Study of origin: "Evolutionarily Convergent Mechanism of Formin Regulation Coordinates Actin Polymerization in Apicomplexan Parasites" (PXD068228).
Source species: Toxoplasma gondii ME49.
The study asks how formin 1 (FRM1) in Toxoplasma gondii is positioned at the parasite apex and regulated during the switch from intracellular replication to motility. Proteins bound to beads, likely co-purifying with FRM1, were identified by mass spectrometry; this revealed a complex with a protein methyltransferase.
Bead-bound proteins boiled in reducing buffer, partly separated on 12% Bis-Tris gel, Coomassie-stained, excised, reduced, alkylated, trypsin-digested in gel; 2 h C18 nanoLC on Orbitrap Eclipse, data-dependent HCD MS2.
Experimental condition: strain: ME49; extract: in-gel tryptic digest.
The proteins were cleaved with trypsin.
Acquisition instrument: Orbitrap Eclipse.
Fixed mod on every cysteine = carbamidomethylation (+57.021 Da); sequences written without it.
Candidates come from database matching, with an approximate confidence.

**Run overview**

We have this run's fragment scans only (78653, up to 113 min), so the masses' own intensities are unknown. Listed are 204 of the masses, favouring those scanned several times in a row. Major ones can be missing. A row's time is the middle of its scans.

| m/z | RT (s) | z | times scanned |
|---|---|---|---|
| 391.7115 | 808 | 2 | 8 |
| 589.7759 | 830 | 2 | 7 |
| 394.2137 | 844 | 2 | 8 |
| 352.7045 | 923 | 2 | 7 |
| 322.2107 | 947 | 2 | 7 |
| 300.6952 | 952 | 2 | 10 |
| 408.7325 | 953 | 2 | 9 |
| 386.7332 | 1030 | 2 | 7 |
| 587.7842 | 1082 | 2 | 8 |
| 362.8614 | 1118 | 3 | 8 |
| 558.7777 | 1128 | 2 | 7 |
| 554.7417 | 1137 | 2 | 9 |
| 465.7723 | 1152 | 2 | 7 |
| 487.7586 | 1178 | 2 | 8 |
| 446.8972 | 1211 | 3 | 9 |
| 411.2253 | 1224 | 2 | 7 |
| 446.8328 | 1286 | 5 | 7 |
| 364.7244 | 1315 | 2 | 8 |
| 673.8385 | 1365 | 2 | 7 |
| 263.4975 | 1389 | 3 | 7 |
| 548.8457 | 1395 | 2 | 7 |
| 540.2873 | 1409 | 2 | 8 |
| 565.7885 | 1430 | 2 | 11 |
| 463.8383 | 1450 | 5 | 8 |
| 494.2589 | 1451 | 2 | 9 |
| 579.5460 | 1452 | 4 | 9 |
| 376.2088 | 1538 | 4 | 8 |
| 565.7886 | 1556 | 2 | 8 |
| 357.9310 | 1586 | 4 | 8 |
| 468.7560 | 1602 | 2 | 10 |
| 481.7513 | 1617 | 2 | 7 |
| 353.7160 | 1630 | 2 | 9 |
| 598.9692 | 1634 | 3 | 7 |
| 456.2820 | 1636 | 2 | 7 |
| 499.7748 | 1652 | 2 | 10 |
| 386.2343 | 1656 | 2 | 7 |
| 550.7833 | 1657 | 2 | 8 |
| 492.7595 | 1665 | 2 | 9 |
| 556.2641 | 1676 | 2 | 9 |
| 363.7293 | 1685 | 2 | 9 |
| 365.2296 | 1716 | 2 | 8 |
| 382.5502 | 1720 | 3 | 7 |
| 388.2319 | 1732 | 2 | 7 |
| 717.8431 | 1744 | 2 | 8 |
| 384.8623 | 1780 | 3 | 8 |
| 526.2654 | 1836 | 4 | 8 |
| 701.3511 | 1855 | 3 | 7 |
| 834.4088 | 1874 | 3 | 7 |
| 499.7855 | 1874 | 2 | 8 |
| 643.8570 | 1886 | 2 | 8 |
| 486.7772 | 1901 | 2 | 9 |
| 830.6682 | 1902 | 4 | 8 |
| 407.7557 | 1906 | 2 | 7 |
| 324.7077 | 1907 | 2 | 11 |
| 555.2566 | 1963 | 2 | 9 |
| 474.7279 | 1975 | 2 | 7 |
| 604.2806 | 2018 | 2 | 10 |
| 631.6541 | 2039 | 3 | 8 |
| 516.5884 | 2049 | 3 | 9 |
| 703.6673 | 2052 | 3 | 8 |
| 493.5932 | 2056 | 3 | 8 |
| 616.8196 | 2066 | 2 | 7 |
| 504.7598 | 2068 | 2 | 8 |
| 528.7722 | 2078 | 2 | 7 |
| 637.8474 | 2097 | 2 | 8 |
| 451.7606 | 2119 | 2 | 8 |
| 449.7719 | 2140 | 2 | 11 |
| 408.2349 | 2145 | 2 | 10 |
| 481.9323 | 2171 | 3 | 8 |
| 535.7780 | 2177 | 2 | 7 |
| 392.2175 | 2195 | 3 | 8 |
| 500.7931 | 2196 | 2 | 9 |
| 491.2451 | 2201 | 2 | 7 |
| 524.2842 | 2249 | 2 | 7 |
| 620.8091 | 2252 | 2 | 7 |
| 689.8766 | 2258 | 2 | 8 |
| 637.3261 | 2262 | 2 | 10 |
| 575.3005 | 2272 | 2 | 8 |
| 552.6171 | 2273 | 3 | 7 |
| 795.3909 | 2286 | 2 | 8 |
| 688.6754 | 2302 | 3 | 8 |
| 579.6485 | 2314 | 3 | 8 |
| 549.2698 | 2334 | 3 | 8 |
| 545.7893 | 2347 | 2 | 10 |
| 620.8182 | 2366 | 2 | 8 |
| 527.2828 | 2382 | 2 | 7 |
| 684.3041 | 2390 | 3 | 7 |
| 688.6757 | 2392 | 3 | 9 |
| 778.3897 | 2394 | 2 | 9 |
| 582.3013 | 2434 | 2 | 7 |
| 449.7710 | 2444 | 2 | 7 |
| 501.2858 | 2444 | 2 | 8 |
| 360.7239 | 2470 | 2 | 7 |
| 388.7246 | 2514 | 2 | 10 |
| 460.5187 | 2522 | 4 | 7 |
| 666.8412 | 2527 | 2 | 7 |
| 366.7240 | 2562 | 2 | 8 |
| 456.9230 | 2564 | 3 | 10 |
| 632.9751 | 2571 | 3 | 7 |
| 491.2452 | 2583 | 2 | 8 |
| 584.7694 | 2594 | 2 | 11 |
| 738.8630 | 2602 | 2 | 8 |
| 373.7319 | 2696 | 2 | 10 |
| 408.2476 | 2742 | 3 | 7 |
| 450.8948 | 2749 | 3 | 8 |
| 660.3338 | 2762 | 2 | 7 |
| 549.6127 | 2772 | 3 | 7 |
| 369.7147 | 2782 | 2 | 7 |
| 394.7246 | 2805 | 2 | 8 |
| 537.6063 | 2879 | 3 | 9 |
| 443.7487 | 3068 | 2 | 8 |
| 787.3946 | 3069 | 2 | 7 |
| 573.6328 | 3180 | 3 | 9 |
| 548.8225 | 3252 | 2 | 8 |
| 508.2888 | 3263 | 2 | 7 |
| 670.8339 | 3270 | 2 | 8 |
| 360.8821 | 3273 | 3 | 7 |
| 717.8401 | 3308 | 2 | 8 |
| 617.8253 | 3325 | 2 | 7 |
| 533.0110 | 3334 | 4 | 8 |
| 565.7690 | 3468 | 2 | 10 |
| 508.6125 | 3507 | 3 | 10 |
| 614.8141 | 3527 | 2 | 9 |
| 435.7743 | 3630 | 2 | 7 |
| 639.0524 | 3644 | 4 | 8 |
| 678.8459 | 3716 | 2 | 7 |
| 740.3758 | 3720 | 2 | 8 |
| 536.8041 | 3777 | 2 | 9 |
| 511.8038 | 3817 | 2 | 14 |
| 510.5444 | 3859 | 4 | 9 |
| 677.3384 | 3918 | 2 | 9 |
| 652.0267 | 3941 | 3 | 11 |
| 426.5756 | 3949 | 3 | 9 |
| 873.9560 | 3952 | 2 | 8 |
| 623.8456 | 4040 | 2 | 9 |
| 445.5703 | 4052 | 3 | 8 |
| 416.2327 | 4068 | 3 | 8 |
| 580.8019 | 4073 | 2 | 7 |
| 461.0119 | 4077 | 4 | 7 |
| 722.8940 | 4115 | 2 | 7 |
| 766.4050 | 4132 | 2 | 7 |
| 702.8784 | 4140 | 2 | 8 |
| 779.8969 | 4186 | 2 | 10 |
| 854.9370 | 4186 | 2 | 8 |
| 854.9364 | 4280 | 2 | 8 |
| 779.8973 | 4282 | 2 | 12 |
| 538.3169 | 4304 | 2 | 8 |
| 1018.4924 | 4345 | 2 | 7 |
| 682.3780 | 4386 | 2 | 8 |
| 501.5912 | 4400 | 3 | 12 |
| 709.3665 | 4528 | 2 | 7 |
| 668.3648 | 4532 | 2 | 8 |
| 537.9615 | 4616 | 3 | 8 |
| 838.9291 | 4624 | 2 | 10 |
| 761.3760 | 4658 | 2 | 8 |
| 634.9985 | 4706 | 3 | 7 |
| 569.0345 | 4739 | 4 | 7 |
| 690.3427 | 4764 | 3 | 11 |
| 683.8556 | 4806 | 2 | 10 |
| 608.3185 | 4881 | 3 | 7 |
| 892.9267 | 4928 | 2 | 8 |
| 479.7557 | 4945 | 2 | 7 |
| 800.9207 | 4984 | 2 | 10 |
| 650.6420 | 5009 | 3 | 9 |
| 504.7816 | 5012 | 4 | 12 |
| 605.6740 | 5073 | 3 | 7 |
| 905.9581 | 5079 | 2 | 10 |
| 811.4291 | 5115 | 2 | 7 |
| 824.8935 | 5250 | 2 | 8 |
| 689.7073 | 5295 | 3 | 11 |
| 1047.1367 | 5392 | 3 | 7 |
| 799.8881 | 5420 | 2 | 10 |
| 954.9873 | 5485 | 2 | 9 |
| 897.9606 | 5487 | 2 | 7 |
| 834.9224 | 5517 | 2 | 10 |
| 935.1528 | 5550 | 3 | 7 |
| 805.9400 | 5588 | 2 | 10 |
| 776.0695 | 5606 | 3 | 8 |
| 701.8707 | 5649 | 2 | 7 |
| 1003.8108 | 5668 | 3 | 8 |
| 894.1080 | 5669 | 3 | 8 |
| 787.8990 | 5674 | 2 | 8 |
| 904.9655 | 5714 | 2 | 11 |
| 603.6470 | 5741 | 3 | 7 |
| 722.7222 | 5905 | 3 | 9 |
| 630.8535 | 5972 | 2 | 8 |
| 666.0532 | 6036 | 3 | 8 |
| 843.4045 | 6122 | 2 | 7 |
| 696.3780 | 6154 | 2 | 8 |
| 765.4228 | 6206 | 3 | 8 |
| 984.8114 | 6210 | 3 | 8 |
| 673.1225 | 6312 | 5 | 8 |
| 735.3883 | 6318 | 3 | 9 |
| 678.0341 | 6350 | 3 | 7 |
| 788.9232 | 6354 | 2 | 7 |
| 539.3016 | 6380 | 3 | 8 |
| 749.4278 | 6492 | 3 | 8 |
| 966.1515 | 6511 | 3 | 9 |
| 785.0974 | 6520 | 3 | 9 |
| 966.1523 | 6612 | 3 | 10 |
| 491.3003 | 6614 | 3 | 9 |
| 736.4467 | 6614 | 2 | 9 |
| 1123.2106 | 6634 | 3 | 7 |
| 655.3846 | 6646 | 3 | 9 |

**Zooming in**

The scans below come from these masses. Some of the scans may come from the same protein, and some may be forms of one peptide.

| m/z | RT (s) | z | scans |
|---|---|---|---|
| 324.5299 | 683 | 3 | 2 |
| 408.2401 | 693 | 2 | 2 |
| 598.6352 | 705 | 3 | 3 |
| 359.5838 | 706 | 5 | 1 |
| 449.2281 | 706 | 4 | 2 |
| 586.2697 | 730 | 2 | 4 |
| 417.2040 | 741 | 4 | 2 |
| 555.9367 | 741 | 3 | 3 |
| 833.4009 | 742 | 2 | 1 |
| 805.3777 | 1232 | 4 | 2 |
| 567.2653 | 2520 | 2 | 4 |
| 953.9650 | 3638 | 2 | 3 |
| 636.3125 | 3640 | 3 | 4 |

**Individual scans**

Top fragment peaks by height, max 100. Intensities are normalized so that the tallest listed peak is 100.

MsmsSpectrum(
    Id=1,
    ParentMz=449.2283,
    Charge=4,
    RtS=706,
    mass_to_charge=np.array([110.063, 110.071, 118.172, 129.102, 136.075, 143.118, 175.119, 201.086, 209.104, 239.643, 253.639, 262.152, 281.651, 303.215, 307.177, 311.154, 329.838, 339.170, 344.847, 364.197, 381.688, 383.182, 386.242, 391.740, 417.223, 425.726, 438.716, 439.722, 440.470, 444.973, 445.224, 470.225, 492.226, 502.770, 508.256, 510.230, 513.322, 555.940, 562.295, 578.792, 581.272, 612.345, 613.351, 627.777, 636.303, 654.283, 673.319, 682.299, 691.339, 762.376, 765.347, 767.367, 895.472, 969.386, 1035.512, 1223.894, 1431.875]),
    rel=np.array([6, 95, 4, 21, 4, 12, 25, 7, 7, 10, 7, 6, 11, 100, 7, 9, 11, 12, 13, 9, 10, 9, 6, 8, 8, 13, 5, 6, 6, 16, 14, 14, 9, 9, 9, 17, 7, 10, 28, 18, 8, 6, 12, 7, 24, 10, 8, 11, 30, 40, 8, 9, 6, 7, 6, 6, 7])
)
Interpretation: KGSLHDSGLHAEGSDKR (prob. 99%)
Source protein: Transmembrane protein (TGRH88_015150, A0A7J6KDE7)
Fragment assignments:
y2: 303.215
imm H: 110.071
y7: 762.376
y6: 691.339
y5: 562.295
y1: 175.119
y12 2+: 636.303
y11 2+: 578.792
parent-NH3 4+: 444.973
y13 3+: 470.225
parent-NH3 4+ isotope: 445.224
b10 3+: 344.847
y5 2+: 281.651
y7 2+: 381.688
y16 3+: 555.940
b8-NH3 2+: 383.182
b6-NH3 2+: 311.154
b10-NH3 2+: 508.256
b8-NH3: 765.347
y6-H2O: 673.319
int(AE): 201.086
b5-NH3 2+: 253.639
int(HA): 209.104
b4: 386.242
b9: 895.472
b9-NH3 2+: 439.722
b5 2+: 262.152

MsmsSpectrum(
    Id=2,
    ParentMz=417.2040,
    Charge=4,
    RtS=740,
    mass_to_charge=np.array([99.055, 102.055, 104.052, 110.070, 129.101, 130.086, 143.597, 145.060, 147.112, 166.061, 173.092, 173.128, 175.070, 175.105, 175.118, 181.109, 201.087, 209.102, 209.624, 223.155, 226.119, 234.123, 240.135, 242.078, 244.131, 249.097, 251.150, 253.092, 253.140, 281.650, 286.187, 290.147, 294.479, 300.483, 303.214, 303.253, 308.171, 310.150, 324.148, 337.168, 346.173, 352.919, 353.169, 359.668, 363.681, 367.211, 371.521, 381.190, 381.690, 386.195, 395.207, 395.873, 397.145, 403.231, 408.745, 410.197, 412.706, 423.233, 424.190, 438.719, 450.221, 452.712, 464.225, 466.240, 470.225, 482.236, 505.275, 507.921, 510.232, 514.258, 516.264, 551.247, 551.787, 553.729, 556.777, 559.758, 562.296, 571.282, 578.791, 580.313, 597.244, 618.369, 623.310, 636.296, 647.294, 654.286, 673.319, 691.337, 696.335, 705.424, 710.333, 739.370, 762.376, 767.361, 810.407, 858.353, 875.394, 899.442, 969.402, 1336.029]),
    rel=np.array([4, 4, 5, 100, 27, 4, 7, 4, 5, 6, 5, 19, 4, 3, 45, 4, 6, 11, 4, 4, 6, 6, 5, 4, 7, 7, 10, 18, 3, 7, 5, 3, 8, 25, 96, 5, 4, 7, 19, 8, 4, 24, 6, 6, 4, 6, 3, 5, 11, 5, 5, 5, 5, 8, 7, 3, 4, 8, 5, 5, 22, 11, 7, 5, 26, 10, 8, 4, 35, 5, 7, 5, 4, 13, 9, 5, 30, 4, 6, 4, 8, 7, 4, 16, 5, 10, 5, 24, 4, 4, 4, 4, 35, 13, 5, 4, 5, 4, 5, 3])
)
Compared with scan 1, this peptide measures about 128.10 Da lighter. Recurring here: scan 1's y5, y5 2+, y6, y7, y7 2+, y11 2+, y12 2+ and y13 3+. Moved by the same mass: that scan's b9 to 767.361 (b8 here).
Interpretation: GSLHDSGLHAEGSDKR (prob. 99%)
Source protein: Transmembrane protein (TGRH88_015150, A0A7J6KDE7)
Fragment assignments:
imm H: 110.070
y2: 303.214
y1: 175.118
b5: 510.232
y7: 762.376
y5: 562.296
y13 3+: 470.225
y8 3+: 300.483
y6: 691.337
y13 4+: 352.919
y8 2+: 450.221
int(HD): 253.092
y12 2+: 636.296
b8: 767.361
int(HA): 209.102
b9 2+: 452.712
y7 2+: 381.690
int(LH): 251.150
a5: 482.236
b7: 654.286
y4: 505.275
y6-H2O 2+: 337.168
y2-NH3 2+: 143.597
y5 2+: 281.650
y4-H2O 2+: 244.131
y13 4+ isotope: 353.169
int(AE): 201.087
a4: 367.211
y11 2+: 578.791
y14 4+: 381.190
int(HDSG): 397.145
y11 3+: 386.195
y6-H2O: 673.319
y2-NH3: 286.187
int(AE-CO): 173.092
b3-H2O: 240.135
b4: 395.207
imm E: 102.055
int(GLH): 308.171
y6 2+: 346.173
parent-H2O 4+: 412.706
y14 3+: 507.921
int(LH-CO): 223.155
b2: 145.060
a8: 739.370
y3 2+: 209.624
y8: 899.442
int(HA-CO): 181.109
y4 2+: 253.140

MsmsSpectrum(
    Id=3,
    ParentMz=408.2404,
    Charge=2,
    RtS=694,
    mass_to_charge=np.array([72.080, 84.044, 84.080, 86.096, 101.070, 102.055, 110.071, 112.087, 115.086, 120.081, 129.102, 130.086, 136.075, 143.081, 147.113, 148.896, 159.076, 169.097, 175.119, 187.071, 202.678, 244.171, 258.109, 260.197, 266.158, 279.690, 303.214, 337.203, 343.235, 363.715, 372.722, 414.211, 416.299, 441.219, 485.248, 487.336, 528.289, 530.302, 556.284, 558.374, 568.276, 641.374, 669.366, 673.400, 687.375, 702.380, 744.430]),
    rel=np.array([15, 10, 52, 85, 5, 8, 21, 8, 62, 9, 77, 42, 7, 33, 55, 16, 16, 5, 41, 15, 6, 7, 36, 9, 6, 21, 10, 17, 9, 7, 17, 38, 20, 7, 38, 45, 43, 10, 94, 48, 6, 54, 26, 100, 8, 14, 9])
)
Interpretation: AADAALKR (prob. 99%)
Source protein: Transmembrane protein (TGRH88_015150, A0A7J6KDE7)
Fragment assignments:
y6: 673.400
imm L/I: 86.096
a2: 115.086
imm K-NH3: 84.080
y5: 558.374
y4: 487.336
y1: 175.119
b3: 258.109
b2: 143.081
y5 2+: 279.690
y3: 416.299
y7 2+: 372.722
y6 2+: 337.203
int(AD-CO): 159.076
int(AD): 187.071
y2: 303.214
y7: 744.430
imm R-NH3: 112.087
y4 2+: 244.171
y7-H2O 2+: 363.715

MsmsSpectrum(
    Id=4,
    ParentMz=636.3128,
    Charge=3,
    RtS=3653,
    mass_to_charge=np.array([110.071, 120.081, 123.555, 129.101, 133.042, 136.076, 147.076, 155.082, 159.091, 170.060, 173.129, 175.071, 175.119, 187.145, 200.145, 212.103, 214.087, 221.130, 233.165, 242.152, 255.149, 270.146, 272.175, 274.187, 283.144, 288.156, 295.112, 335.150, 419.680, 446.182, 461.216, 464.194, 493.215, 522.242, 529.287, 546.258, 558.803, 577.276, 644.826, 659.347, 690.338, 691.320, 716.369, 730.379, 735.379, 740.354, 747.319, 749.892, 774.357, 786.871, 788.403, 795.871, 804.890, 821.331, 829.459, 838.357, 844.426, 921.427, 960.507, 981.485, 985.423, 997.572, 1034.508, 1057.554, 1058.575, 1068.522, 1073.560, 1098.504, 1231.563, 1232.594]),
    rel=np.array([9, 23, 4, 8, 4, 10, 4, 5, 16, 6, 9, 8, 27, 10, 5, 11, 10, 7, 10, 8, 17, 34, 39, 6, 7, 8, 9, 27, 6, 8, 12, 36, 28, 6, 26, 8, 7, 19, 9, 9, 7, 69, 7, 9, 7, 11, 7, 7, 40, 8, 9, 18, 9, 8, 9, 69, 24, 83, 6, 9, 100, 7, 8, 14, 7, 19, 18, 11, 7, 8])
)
Interpretation: WIQTFYSHNALQQDR (prob. 99%)
Source protein: Transmembrane protein (TGRH88_015150, A0A7J6KDE7)
Fragment assignments:
a2: 272.175
y1: 175.119
b4: 529.287
y7: 844.426
imm F: 120.081
y9: 1068.522
y13-NH3 2+: 795.871
imm W: 159.091
y12 2+: 740.354
imm Y: 136.076
y8: 981.485
y6: 730.379
imm H: 110.071
y5: 659.347
y4: 546.258
y10: 1231.563
Probably mixed in: SSIFM(+15.99)NLECR/2 at m/z 636.79, with b2 175.071, b3 288.156, y2 335.150, y3 464.194, y4 577.276, y5 691.320, y6 838.357, y7 985.423, y8 1098.504

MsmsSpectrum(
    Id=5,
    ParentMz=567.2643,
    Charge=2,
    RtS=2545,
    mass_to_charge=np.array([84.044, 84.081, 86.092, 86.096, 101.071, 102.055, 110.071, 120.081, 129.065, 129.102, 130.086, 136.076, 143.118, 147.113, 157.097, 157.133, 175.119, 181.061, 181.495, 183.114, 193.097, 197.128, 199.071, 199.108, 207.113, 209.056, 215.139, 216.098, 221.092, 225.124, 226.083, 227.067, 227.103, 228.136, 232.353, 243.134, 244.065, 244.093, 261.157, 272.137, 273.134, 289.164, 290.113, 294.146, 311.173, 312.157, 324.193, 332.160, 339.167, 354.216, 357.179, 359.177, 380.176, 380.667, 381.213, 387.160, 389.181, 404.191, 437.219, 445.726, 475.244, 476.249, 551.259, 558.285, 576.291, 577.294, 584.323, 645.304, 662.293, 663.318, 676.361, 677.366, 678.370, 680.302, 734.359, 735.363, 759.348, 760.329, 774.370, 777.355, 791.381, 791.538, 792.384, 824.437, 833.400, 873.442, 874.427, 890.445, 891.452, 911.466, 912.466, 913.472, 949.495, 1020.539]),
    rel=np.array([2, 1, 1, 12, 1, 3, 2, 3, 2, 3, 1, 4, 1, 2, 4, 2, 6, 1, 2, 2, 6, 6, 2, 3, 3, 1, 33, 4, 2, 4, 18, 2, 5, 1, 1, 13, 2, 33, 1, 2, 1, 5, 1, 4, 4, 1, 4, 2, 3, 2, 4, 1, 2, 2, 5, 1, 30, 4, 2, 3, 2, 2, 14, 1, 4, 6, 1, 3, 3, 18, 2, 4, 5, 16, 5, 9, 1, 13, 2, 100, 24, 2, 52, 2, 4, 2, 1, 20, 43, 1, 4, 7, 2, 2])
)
Interpretation: ENLPEFDRN (prob. 99%)
Source protein: Transmembrane protein (TGRH88_015150, A0A7J6KDE7)
Fragment assignments:
y6: 777.355
b2: 244.093
y6 2+: 389.181
y7: 890.445
b2-H2O: 226.083
y5: 680.302
y4: 551.259
y6-NH3: 760.329
imm L/I: 86.096
y2: 289.164
int(PE): 227.103
y3: 404.191
a2: 216.098
b3: 357.179
a1: 102.055
b3-H2O: 339.167
int(PEFDR): 645.304
y7 2+: 445.726
int(PE-CO): 199.108
imm F: 120.081
y5-H2O: 662.293
b2-NH3: 227.067
y6-H2O 2+: 380.176
y2-NH3: 272.137
imm E-H2O: 84.044
y6-NH3 2+: 380.667
y6-H2O: 759.348
int(NL): 228.136
y3-NH3: 387.160

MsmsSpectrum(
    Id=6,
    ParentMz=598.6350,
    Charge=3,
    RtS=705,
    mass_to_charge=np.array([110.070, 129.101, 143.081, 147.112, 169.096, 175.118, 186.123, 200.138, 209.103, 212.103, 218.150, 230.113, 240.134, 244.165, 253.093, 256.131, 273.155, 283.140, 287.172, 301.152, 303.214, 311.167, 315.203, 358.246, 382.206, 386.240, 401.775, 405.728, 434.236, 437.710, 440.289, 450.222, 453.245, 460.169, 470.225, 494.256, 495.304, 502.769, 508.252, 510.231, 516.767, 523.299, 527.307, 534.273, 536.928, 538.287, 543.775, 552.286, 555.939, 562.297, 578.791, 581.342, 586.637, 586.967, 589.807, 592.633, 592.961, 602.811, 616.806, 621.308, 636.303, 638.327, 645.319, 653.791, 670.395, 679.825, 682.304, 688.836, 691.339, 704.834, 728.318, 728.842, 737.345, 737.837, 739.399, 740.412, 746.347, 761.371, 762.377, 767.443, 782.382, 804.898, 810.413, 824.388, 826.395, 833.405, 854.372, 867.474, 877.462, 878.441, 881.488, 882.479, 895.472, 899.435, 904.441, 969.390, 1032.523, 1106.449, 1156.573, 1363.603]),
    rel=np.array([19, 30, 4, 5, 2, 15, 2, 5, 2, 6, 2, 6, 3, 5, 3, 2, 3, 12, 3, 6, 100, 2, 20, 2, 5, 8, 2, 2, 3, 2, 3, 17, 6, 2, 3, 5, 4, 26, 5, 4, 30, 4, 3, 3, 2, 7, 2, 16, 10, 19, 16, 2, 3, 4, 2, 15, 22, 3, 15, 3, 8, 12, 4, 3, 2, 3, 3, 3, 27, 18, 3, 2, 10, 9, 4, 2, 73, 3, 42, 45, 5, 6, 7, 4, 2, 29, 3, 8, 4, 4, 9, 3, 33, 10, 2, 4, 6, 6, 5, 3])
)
Same neutral mass as scan 1, in a different charge state and at about the same time. The peaks in common include scan 1's y1, y2, y5, y6, y7, y11 2+, y12 2+ and y16 3+.
Interpretation: KGSLHDSGLHAEGSDKR (prob. 99%)
Source protein: Transmembrane protein (TGRH88_015150, A0A7J6KDE7)
Fragment assignments:
y2: 303.214
b15 2+: 746.347
y7: 762.377
b9: 895.472
b10 2+: 516.767
y16 2+: 833.405
y6: 691.339
parent-NH3 3+: 592.961
y5: 562.297
imm H: 110.070
y13 2+: 704.834
y8 2+: 450.222
y11 2+: 578.791
b11 2+: 552.286
parent-H2O 3+: 592.633
y1: 175.118
b12 2+: 616.806
b6: 638.327
y8: 899.435
b15-H2O 2+: 737.345
y16 3+: 555.939
b15-NH3 2+: 737.837
b4: 386.240
y12 2+: 636.303
a9: 867.474
y15 2+: 804.898
b10: 1032.523
b8: 782.382
b10-NH3 2+: 508.252
y11: 1156.573
b5: 523.299
b9-H2O: 877.462
b9-NH3: 878.441
a5: 495.304
b13 2+: 645.319
y16-H2O 2+: 824.388
int(HD): 253.093
b14 2+: 688.836
y14 2+: 761.371
b14-H2O 2+: 679.825
b3: 273.155
b6-NH3: 621.308
int(HA): 209.103
y15 3+: 536.928
b11-NH3 2+: 543.775
b2-NH3: 169.096
b3-NH3: 256.131
a4: 358.246
b2: 186.123
Probably mixed in: AASAKPAAAAAPAK/2 at m/z 598.34, with b2 143.081, y1 147.112, y2 218.150, b3 230.113, b4 301.152, y3 315.203, y9 767.443, b11 881.488

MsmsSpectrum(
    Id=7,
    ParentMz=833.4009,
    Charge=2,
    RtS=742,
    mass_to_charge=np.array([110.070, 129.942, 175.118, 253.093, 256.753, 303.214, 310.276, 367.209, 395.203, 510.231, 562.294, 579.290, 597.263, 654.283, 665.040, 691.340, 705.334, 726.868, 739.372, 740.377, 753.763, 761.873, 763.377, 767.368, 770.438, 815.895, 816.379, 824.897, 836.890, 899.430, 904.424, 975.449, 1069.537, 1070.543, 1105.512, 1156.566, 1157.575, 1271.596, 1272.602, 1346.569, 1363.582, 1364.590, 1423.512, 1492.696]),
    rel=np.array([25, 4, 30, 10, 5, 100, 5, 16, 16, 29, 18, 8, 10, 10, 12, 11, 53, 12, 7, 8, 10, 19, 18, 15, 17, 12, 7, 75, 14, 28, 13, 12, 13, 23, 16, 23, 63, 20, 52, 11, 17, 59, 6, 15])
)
The same neutral mass as scan 2, at another charge and at about the same time. The peaks in common include that scan's b5, b7, b8, y1, y2, y5, y6 and y8.
Interpretation: GSLHDSGLHAEGSDKR (prob. 99%)
Source protein: Transmembrane protein (TGRH88_015150, A0A7J6KDE7)
Fragment assignments:
y2: 303.214
y1: 175.118
b5: 510.231
y8: 899.430
imm H: 110.070
y11: 1156.566
y12: 1271.596
y5: 562.294
b14: 1363.582
a4: 367.209
b4: 395.203
b8: 767.368
y10: 1069.537
b9: 904.424
y6: 691.340
b7: 654.283
b6: 597.263
int(HD): 253.093
a8: 739.372

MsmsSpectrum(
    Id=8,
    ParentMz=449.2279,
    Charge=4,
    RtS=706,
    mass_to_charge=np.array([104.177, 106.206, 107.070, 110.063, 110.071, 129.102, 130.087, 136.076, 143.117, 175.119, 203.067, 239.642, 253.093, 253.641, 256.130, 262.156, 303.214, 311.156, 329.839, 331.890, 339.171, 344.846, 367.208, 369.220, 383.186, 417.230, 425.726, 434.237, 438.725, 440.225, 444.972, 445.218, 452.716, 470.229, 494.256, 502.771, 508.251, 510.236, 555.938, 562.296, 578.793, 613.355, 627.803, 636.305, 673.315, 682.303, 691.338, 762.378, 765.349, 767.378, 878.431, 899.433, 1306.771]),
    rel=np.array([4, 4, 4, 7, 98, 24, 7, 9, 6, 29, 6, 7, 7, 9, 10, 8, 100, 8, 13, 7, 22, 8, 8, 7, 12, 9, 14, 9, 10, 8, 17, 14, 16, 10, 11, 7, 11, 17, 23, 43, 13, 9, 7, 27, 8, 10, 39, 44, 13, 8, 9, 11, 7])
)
Same neutral mass as scan 6, at another charge and at about the same time. Recurring here: scan 6's y2, y5, y6, y7, y8, y11 2+, y12 2+ and y16 3+.
Interpretation: KGSLHDSGLHAEGSDKR (prob. 99%)
Source protein: Transmembrane protein (TGRH88_015150, A0A7J6KDE7)
Fragment assignments:
y2: 303.214
imm H: 110.071
y7: 762.378
y5: 562.296
y6: 691.338
y1: 175.119
y12 2+: 636.305
y16 3+: 555.938
parent-NH3 4+: 444.972
y11 2+: 578.793
b8-NH3: 765.349
b8-NH3 2+: 383.186
y8: 899.433
b10-NH3 2+: 508.251
y13 3+: 470.229
b3-NH3: 256.130
b9-NH3: 878.431
b5-NH3 2+: 253.641
b10 3+: 344.846
b6-NH3 2+: 311.156
b5 2+: 262.156
int(HD): 253.093
int(DS): 203.067

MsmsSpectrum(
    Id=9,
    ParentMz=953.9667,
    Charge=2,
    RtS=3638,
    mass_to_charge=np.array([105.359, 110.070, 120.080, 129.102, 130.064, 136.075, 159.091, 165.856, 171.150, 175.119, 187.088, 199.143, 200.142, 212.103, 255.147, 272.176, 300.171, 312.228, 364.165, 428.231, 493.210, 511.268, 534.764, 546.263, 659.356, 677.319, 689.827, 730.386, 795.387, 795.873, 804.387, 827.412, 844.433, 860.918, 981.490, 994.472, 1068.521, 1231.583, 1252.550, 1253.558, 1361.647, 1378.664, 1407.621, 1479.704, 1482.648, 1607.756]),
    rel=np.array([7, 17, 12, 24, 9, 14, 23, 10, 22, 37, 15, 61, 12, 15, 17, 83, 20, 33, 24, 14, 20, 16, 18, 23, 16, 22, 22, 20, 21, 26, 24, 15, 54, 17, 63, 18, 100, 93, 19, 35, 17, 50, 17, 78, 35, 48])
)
The same neutral mass as scan 4, at another charge and at about the same time. Recurring here: scan 4's y1, y4, y5, y6, y7, y8, y9 and y10.
Interpretation: WIQTFYSHNALQQDR (prob. 99%)
Source protein: Transmembrane protein (TGRH88_015150, A0A7J6KDE7)
Fragment assignments:
y9: 1068.521
y10: 1231.583
a2: 272.176
y12: 1479.704
y8: 981.490
y7: 844.433
y11: 1378.664
y13: 1607.756
y1: 175.119
y13-NH3 2+: 795.873
y13 2+: 804.387
imm W: 159.091
y4: 546.263
y11 2+: 689.827
y13-H2O 2+: 795.387
b2: 300.171
y6: 730.386
y9 2+: 534.764
b11: 1361.647
y14 2+: 860.918
imm H: 110.070
y5: 659.356
b4-H2O: 511.268
y7-NH3: 827.412
imm Y: 136.075
b3: 428.231
imm F: 120.080

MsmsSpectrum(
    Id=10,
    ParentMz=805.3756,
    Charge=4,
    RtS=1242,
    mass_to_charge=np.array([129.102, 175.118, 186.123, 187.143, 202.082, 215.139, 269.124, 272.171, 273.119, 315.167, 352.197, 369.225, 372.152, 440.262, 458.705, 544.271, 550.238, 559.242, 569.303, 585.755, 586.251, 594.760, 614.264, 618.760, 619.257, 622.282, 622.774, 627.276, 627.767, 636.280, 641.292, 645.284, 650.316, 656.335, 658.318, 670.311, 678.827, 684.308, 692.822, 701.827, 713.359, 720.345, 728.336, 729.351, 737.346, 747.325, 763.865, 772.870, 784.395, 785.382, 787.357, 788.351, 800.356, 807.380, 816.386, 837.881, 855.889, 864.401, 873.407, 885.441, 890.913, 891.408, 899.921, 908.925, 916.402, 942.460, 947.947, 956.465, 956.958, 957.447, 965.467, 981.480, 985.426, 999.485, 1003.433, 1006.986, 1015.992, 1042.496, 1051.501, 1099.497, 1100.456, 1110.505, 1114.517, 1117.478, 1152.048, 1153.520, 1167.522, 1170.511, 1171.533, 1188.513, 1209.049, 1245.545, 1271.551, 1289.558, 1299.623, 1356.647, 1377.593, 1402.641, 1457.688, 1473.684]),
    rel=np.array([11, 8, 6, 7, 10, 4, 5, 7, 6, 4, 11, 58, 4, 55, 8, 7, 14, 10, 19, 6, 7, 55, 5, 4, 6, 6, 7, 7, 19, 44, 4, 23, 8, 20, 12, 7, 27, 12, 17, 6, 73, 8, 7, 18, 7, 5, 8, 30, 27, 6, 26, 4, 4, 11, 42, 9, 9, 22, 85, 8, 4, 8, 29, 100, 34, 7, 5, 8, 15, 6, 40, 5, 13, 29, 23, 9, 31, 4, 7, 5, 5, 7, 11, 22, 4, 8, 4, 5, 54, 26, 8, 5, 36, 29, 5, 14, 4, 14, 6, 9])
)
Interpretation: KGETQNEESNATLANSSTGKGDGGTAGSEAPPR (prob. 99%)
Source protein: Transmembrane protein (TGRH88_015150, A0A7J6KDE7)
Fragment assignments:
y20 2+: 908.925
y19 2+: 873.407
y7: 713.359
y3: 369.225
y4: 440.262
b11 2+: 594.760
y13: 1171.533
b12-H2O 2+: 636.280
y18 2+: 816.386
y21 2+: 965.467
b12-H2O: 1271.551
b8: 916.402
y22 2+: 1015.992
y17 2+: 772.870
b12: 1289.558
y20-H2O 2+: 899.921
y11: 999.485
y8: 784.395
y15 2+: 678.827
b11: 1188.513
b7: 787.357
b9: 1003.433
b12 2+: 645.284
b10: 1117.478
y19-H2O 2+: 864.401
y6: 656.335
y5: 569.303
y16 2+: 729.351
b13-H2O 2+: 692.822
y21-NH3 2+: 956.958
b13: 1402.641
b10-H2O 2+: 550.238
y15: 1356.647
b9-H2O: 985.426
b6: 658.318
y18-H2O 2+: 807.380
y3-NH3: 352.197
y12: 1114.517
int(SN): 202.082
b10 2+: 559.242
b14: 1473.684
b16 2+: 837.881
y22-H2O 2+: 1006.986
y13-H2O: 1153.520
y1: 175.118
b8 2+: 458.705
y21-H2O 2+: 956.465
y9: 885.441
b25-H2O 2+: 1209.049
y14 2+: 650.316
y16-H2O 2+: 720.345
y17-H2O 2+: 763.865
b14 2+: 737.346
b5: 544.271
b11-NH3 2+: 586.251
y10: 942.460
y23 2+: 1051.501
y15-NH3 2+: 670.311
b14-H2O 2+: 728.336
y2: 272.171
int(TL-CO): 187.143
b22 2+: 1110.505
y16: 1457.688
b2: 186.123
b11-H2O 2+: 585.755
int(SNA): 273.119
b13 2+: 701.827
y14: 1299.623
b10-NH3: 1100.456
y11-H2O: 981.480
b11-H2O: 1170.511
int(QNE): 372.152
y25 2+: 1152.048
y23-H2O 2+: 1042.496
b24 2+: 1167.522
int(TL): 215.139
b6-NH3: 641.292
b3: 315.167

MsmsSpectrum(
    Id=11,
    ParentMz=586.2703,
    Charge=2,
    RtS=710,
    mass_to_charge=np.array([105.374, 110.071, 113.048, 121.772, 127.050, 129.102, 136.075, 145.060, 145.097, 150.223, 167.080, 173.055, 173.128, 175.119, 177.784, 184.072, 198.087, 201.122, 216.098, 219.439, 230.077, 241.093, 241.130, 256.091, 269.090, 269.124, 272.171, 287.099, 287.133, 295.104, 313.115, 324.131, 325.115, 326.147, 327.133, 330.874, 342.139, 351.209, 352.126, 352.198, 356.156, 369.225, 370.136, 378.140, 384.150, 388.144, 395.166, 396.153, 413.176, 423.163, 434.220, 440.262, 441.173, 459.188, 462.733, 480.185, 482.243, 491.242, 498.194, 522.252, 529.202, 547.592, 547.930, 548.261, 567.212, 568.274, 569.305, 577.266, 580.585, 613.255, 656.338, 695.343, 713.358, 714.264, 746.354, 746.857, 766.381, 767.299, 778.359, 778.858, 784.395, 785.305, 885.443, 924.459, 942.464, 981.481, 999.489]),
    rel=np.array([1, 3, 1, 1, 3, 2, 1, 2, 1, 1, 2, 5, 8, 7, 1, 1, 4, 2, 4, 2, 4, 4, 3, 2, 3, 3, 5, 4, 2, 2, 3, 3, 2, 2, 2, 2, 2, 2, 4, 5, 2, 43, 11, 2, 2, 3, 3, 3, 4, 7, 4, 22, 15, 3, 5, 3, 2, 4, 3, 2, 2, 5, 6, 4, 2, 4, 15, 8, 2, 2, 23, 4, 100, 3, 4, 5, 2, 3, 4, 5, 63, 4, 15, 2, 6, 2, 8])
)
Compared with scan 10, the neutral mass is about 2046.95 Da lighter. The peaks in common include scan 10's y4, y5, y6, y7, y8, y9, y10 and y11.
Interpretation: GDGGTAGSEAPPR (prob. 99%)
Source protein: Transmembrane protein (TGRH88_015150, A0A7J6KDE7)
Fragment assignments:
y7: 713.358
y8: 784.395
y3: 369.225
y6: 656.338
y4: 440.262
y9: 885.443
y5: 569.305
b6-H2O: 441.173
b5-H2O: 370.136
parent-H2O 2+: 577.266
y11: 999.489
y1: 175.119
y10: 942.464
b2: 173.055
y10-H2O 2+: 462.733
y2: 272.171
y3-NH3: 352.198
y7-H2O: 695.343
b3: 230.077
y11-H2O 2+: 491.242
b10-H2O: 785.305
b4: 287.099
y9-H2O 2+: 434.220
int(GGT-H2O): 198.087
int(GGT): 216.098
b7-H2O: 498.194
b5: 388.144
b9-H2O: 714.264
b4-H2O: 269.090
b6: 459.188
y8-H2O: 766.381
int(GGTA): 287.133
y11-H2O: 981.481
y10-H2O: 924.459
a2: 145.060

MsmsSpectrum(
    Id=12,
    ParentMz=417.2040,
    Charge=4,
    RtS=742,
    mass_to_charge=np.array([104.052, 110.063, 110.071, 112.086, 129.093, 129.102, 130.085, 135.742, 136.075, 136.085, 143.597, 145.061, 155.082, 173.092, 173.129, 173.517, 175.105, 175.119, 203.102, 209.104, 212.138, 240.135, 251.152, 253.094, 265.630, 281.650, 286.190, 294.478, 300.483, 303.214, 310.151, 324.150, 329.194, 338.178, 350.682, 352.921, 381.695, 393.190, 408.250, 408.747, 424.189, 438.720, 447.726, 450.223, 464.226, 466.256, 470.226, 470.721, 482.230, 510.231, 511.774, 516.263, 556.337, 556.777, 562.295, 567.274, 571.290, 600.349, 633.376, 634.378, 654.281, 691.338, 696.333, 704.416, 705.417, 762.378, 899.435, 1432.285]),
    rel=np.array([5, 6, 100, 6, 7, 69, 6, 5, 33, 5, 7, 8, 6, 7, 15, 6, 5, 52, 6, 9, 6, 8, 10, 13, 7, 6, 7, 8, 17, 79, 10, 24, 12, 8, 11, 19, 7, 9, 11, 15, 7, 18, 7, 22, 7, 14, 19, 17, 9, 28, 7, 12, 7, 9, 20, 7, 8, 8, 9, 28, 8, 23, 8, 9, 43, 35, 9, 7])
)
The same precursor as scan 2 and at about the same time. Recurring here: scan 2's y6, y7, y7 2+, y8, y8 2+, y8 3+, y13 3+ and y13 4+.
Interpretation: GSLHDSGLHAEGSDKR (prob. 99%)
Source protein: Transmembrane protein (TGRH88_015150, A0A7J6KDE7)
Fragment assignments:
imm H: 110.071
y2: 303.214
y1: 175.119
y7: 762.378
b5: 510.231
y6: 691.338
y8 2+: 450.223
y5: 562.295
y13 4+: 352.921
y13 3+: 470.226
y8 3+: 300.483
int(HD): 253.094
int(LH): 251.152
int(HA): 209.104
y8: 899.435
b3-H2O: 240.135
b2: 145.061
b7: 654.281
y9 3+: 338.178
y2-NH3 2+: 143.597
y7 2+: 381.695
y2-NH3: 286.190
y5 2+: 281.650
imm R-NH3: 112.086

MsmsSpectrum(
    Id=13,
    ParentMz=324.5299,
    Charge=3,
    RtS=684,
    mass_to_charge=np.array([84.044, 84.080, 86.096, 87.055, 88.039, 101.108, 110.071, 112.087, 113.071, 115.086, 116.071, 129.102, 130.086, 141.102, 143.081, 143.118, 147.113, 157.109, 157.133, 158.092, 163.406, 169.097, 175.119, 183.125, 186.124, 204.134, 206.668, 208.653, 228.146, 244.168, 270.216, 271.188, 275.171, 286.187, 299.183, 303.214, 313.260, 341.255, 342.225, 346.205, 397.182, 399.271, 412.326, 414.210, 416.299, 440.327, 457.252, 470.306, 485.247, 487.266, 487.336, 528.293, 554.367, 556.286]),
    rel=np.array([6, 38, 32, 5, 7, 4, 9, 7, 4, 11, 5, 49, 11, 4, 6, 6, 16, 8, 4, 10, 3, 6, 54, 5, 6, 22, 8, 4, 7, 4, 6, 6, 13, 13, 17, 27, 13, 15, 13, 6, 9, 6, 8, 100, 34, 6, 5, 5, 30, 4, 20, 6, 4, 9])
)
Compared with scan 3, this peptide measures about 156.10 Da heavier. The peaks in common include that scan's y1, y2, y3, y4 and y4 2+. Shifted by that mass: scan 3's b2 to 299.183 (b3 here), b3 to 414.210 (b4 here).
Interpretation: RAADAALKR (prob. 99%)
Source protein: Transmembrane protein (TGRH88_015150, A0A7J6KDE7)
Fragment assignments:
b4: 414.210
y1: 175.119
imm K-NH3: 84.080
y3: 416.299
imm L/I: 86.096
b5: 485.247
y2: 303.214
y4: 487.336
b3: 299.183
y2-NH3: 286.187
int(AA-CO): 115.086
y1-NH3: 158.092
b4-NH3: 397.182
b6: 556.286
y1-H2O: 157.109
imm R-NH3: 112.087
b2: 228.146
imm D: 88.039
a6: 528.293
a3: 271.188
int(AA): 143.081
y3-NH3: 399.271
y4-NH3: 470.306
a5: 457.252
imm K: 101.108
y4 2+: 244.168
y3 2+: 208.653

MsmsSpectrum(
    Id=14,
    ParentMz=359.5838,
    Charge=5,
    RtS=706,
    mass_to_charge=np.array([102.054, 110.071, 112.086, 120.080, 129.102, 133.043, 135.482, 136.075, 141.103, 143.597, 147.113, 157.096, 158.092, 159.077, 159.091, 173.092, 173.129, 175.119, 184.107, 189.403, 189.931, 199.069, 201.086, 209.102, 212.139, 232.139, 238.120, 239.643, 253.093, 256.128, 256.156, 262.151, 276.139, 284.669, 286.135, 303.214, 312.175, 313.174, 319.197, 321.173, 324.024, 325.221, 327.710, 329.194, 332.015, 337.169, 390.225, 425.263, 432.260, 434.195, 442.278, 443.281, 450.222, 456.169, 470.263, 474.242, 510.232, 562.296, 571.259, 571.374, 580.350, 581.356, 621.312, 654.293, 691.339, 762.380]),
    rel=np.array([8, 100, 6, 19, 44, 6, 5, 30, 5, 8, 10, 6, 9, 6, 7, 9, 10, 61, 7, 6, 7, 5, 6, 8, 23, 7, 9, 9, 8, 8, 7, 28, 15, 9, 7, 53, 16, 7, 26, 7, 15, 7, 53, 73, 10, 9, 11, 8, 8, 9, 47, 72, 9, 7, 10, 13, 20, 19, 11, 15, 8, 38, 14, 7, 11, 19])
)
The same neutral mass as scan 8, in a different charge state and at about the same time. Recurring here: that scan's b5 2+, y1, y2, y5, y6 and y7.
Interpretation: KGSLHDSGLHAEGSDKR (prob. 90%)
Source protein: Transmembrane protein (TGRH88_015150, A0A7J6KDE7)
Fragment assignments:
imm H: 110.071
y1: 175.119
y2: 303.214
b5 2+: 262.151
y5: 562.296
y7: 762.380
y6: 691.339
y1-NH3: 158.092
y6-H2O 2+: 337.169
y8 2+: 450.222
imm E: 102.054
y2-NH3 2+: 143.597
b3-NH3: 256.128
imm R-NH3: 112.086

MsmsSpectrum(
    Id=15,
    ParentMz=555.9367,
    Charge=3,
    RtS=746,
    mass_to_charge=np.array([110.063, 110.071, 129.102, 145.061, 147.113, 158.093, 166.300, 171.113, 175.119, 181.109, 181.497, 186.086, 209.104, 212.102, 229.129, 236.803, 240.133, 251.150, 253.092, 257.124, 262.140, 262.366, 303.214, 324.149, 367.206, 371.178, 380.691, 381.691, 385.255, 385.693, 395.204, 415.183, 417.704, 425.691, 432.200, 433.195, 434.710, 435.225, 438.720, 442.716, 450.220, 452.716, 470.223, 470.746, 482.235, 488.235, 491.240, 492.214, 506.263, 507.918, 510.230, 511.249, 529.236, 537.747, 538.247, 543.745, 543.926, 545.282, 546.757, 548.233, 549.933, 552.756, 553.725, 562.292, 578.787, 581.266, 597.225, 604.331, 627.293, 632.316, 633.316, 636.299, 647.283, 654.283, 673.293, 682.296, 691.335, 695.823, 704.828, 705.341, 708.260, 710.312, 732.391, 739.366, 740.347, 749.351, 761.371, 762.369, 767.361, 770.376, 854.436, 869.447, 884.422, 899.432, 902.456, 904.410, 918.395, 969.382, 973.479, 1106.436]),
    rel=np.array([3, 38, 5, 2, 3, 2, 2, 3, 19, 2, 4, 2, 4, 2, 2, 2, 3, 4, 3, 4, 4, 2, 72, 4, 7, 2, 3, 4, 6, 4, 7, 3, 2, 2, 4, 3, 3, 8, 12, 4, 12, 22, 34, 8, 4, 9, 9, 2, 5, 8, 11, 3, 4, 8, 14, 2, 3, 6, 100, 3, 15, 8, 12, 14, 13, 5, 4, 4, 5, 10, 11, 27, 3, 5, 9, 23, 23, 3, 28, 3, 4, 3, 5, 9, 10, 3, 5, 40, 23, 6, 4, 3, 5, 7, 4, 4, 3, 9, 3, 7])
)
Same neutral mass as scan 7, in a different charge state and at about the same time. Shared peaks include scan 7's b5, b7, b8, y1, y2, y5, y6 and y8.
Interpretation: GSLHDSGLHAEGSDKR (prob. 99%)
Source protein: Transmembrane protein (TGRH88_015150, A0A7J6KDE7)
Fragment assignments:
y2: 303.214
y7: 762.369
imm H: 110.071
y13 3+: 470.223
y13 2+: 704.828
y12 2+: 636.299
b8: 767.361
b14 2+: 682.296
y6: 691.335
b9 2+: 452.716
y1: 175.119
parent-H2O 3+: 549.933
y5: 562.292
y11 2+: 578.787
y8 2+: 450.220
b5: 510.230
a8: 739.366
b14-H2O 2+: 673.293
b10 2+: 488.235
b11 2+: 552.756
y14 3+: 507.918
y8: 899.432
a4: 367.206
b4: 395.204
b7: 654.283
y12-H2O 2+: 627.293
y14 2+: 761.371
b12 2+: 581.266
int(HA): 209.104
y7 2+: 381.691
a5: 482.235
int(LH): 251.150
int(HD): 253.092
b8-H2O: 749.351
int(GL): 171.113
b3-H2O: 240.133
y13-H2O 2+: 695.823
int(HA-CO): 181.109
b5-H2O: 492.214
b11-H2O 2+: 543.745
y1-NH3: 158.093
b2: 145.061

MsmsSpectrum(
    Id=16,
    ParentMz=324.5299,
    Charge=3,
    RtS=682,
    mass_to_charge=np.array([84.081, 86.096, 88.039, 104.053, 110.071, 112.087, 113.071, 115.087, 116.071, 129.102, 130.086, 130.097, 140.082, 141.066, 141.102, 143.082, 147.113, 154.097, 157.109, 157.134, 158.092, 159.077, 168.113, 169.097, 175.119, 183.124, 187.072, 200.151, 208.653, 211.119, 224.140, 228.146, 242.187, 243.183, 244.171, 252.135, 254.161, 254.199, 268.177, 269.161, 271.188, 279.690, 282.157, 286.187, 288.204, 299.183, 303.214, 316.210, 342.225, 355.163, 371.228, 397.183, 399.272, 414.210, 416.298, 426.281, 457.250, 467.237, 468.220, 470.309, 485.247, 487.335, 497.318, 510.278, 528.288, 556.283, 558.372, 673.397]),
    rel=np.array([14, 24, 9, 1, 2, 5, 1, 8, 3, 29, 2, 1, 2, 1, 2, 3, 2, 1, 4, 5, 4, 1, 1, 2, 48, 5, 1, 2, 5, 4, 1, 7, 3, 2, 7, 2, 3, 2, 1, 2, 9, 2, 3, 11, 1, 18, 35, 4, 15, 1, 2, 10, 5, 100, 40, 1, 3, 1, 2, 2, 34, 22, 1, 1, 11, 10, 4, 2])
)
The same precursor as scan 13 and at about the same time. Shared peaks include that scan's b5, b6, y1, y2, y3, y3 2+, y4 and y4 2+.
Interpretation: RAADAALKR (prob. 99%)
Source protein: Transmembrane protein (TGRH88_015150, A0A7J6KDE7)
Fragment assignments:
b4: 414.210
y1: 175.119
y3: 416.298
y2: 303.214
b5: 485.247
imm L/I: 86.096
y4: 487.335
b3: 299.183
imm K-NH3: 84.081
a6: 528.288
y2-NH3: 286.187
b6: 556.283
b4-NH3: 397.183
imm D: 88.039
a3: 271.188
int(AA-CO): 115.087
y4 2+: 244.171
b2: 228.146
y3 2+: 208.653
y3-NH3: 399.272
imm R-NH3: 112.087
y5: 558.372
b2-NH3: 211.119
y1-H2O: 157.109
y1-NH3: 158.092
a5: 457.250
int(AA): 143.082
int(LK): 242.187
b3-NH3: 282.157
a2: 200.151
y5 2+: 279.690
y4-NH3: 470.309
b5-NH3: 468.220
y6: 673.397
int(AD-CO): 159.077
int(AD): 187.072
b5-H2O: 467.237

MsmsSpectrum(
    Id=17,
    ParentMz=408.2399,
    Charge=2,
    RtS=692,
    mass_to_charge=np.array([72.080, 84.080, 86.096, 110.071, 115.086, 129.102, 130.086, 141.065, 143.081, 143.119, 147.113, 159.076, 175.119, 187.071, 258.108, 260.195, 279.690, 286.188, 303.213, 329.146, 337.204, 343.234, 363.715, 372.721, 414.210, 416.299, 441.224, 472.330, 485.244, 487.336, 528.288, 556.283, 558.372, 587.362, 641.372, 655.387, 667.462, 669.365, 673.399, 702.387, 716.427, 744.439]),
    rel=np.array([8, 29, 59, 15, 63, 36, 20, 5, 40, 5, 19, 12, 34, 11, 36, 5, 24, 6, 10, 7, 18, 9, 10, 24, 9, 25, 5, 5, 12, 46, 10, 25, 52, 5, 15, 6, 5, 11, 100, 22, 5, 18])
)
The same precursor as scan 3 and at about the same time. Shared peaks include that scan's y3, y4, y5, y5 2+, y6, y6 2+, y7 and y7 2+.
Interpretation: AADAALKR (prob. 99%)
Source protein: Transmembrane protein (TGRH88_015150, A0A7J6KDE7)
Fragment assignments:
y6: 673.399
a2: 115.086
imm L/I: 86.096
y5: 558.372
y4: 487.336
b2: 143.081
b3: 258.108
y1: 175.119
imm K-NH3: 84.080
y3: 416.299
y7 2+: 372.721
y5 2+: 279.690
y6 2+: 337.204
y7: 744.439
int(AD-CO): 159.076
int(AD): 187.071
y2: 303.213
y7-H2O 2+: 363.715
b4: 329.146
y6-H2O: 655.387
y2-NH3: 286.188

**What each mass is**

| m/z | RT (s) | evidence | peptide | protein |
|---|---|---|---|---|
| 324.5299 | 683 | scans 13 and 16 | RAADAALKR | Transmembrane protein (A0A7J6KDE7) |
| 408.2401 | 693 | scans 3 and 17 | AADAALKR | Transmembrane protein (A0A7J6KDE7) |
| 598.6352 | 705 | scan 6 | KGSLHDSGLHAEGSDKR | Transmembrane protein (A0A7J6KDE7) |
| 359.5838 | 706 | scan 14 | KGSLHDSGLHAEGSDKR | Transmembrane protein (A0A7J6KDE7) |
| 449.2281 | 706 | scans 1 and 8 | KGSLHDSGLHAEGSDKR | Transmembrane protein (A0A7J6KDE7) |
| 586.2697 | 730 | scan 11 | GDGGTAGSEAPPR | Transmembrane protein (A0A7J6KDE7) |
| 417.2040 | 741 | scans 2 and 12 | GSLHDSGLHAEGSDKR | Transmembrane protein (A0A7J6KDE7) |
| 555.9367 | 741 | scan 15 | GSLHDSGLHAEGSDKR | Transmembrane protein (A0A7J6KDE7) |
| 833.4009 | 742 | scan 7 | GSLHDSGLHAEGSDKR | Transmembrane protein (A0A7J6KDE7) |
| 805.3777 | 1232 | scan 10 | KGETQNEESNATLANSSTGKGDGGTAGSEAPPR | Transmembrane protein (A0A7J6KDE7) |
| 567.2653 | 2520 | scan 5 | ENLPEFDRN | Transmembrane protein (A0A7J6KDE7) |
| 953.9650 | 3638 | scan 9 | WIQTFYSHNALQQDR | Transmembrane protein (A0A7J6KDE7) |
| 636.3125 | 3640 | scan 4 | WIQTFYSHNALQQDR | Transmembrane protein (A0A7J6KDE7) |

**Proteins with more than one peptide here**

- Scans 1, 2, 3, 4, 5, 6, 7, 8, 9, 10, 11, 12, 13, 14, 15, 16 and 17: 8 peptides of Transmembrane protein (TGRH88_015150, A0A7J6KDE7). These scans cover residues 163-171, 187-201, 205-237, 255-271 and 304-312 of its 312 residues.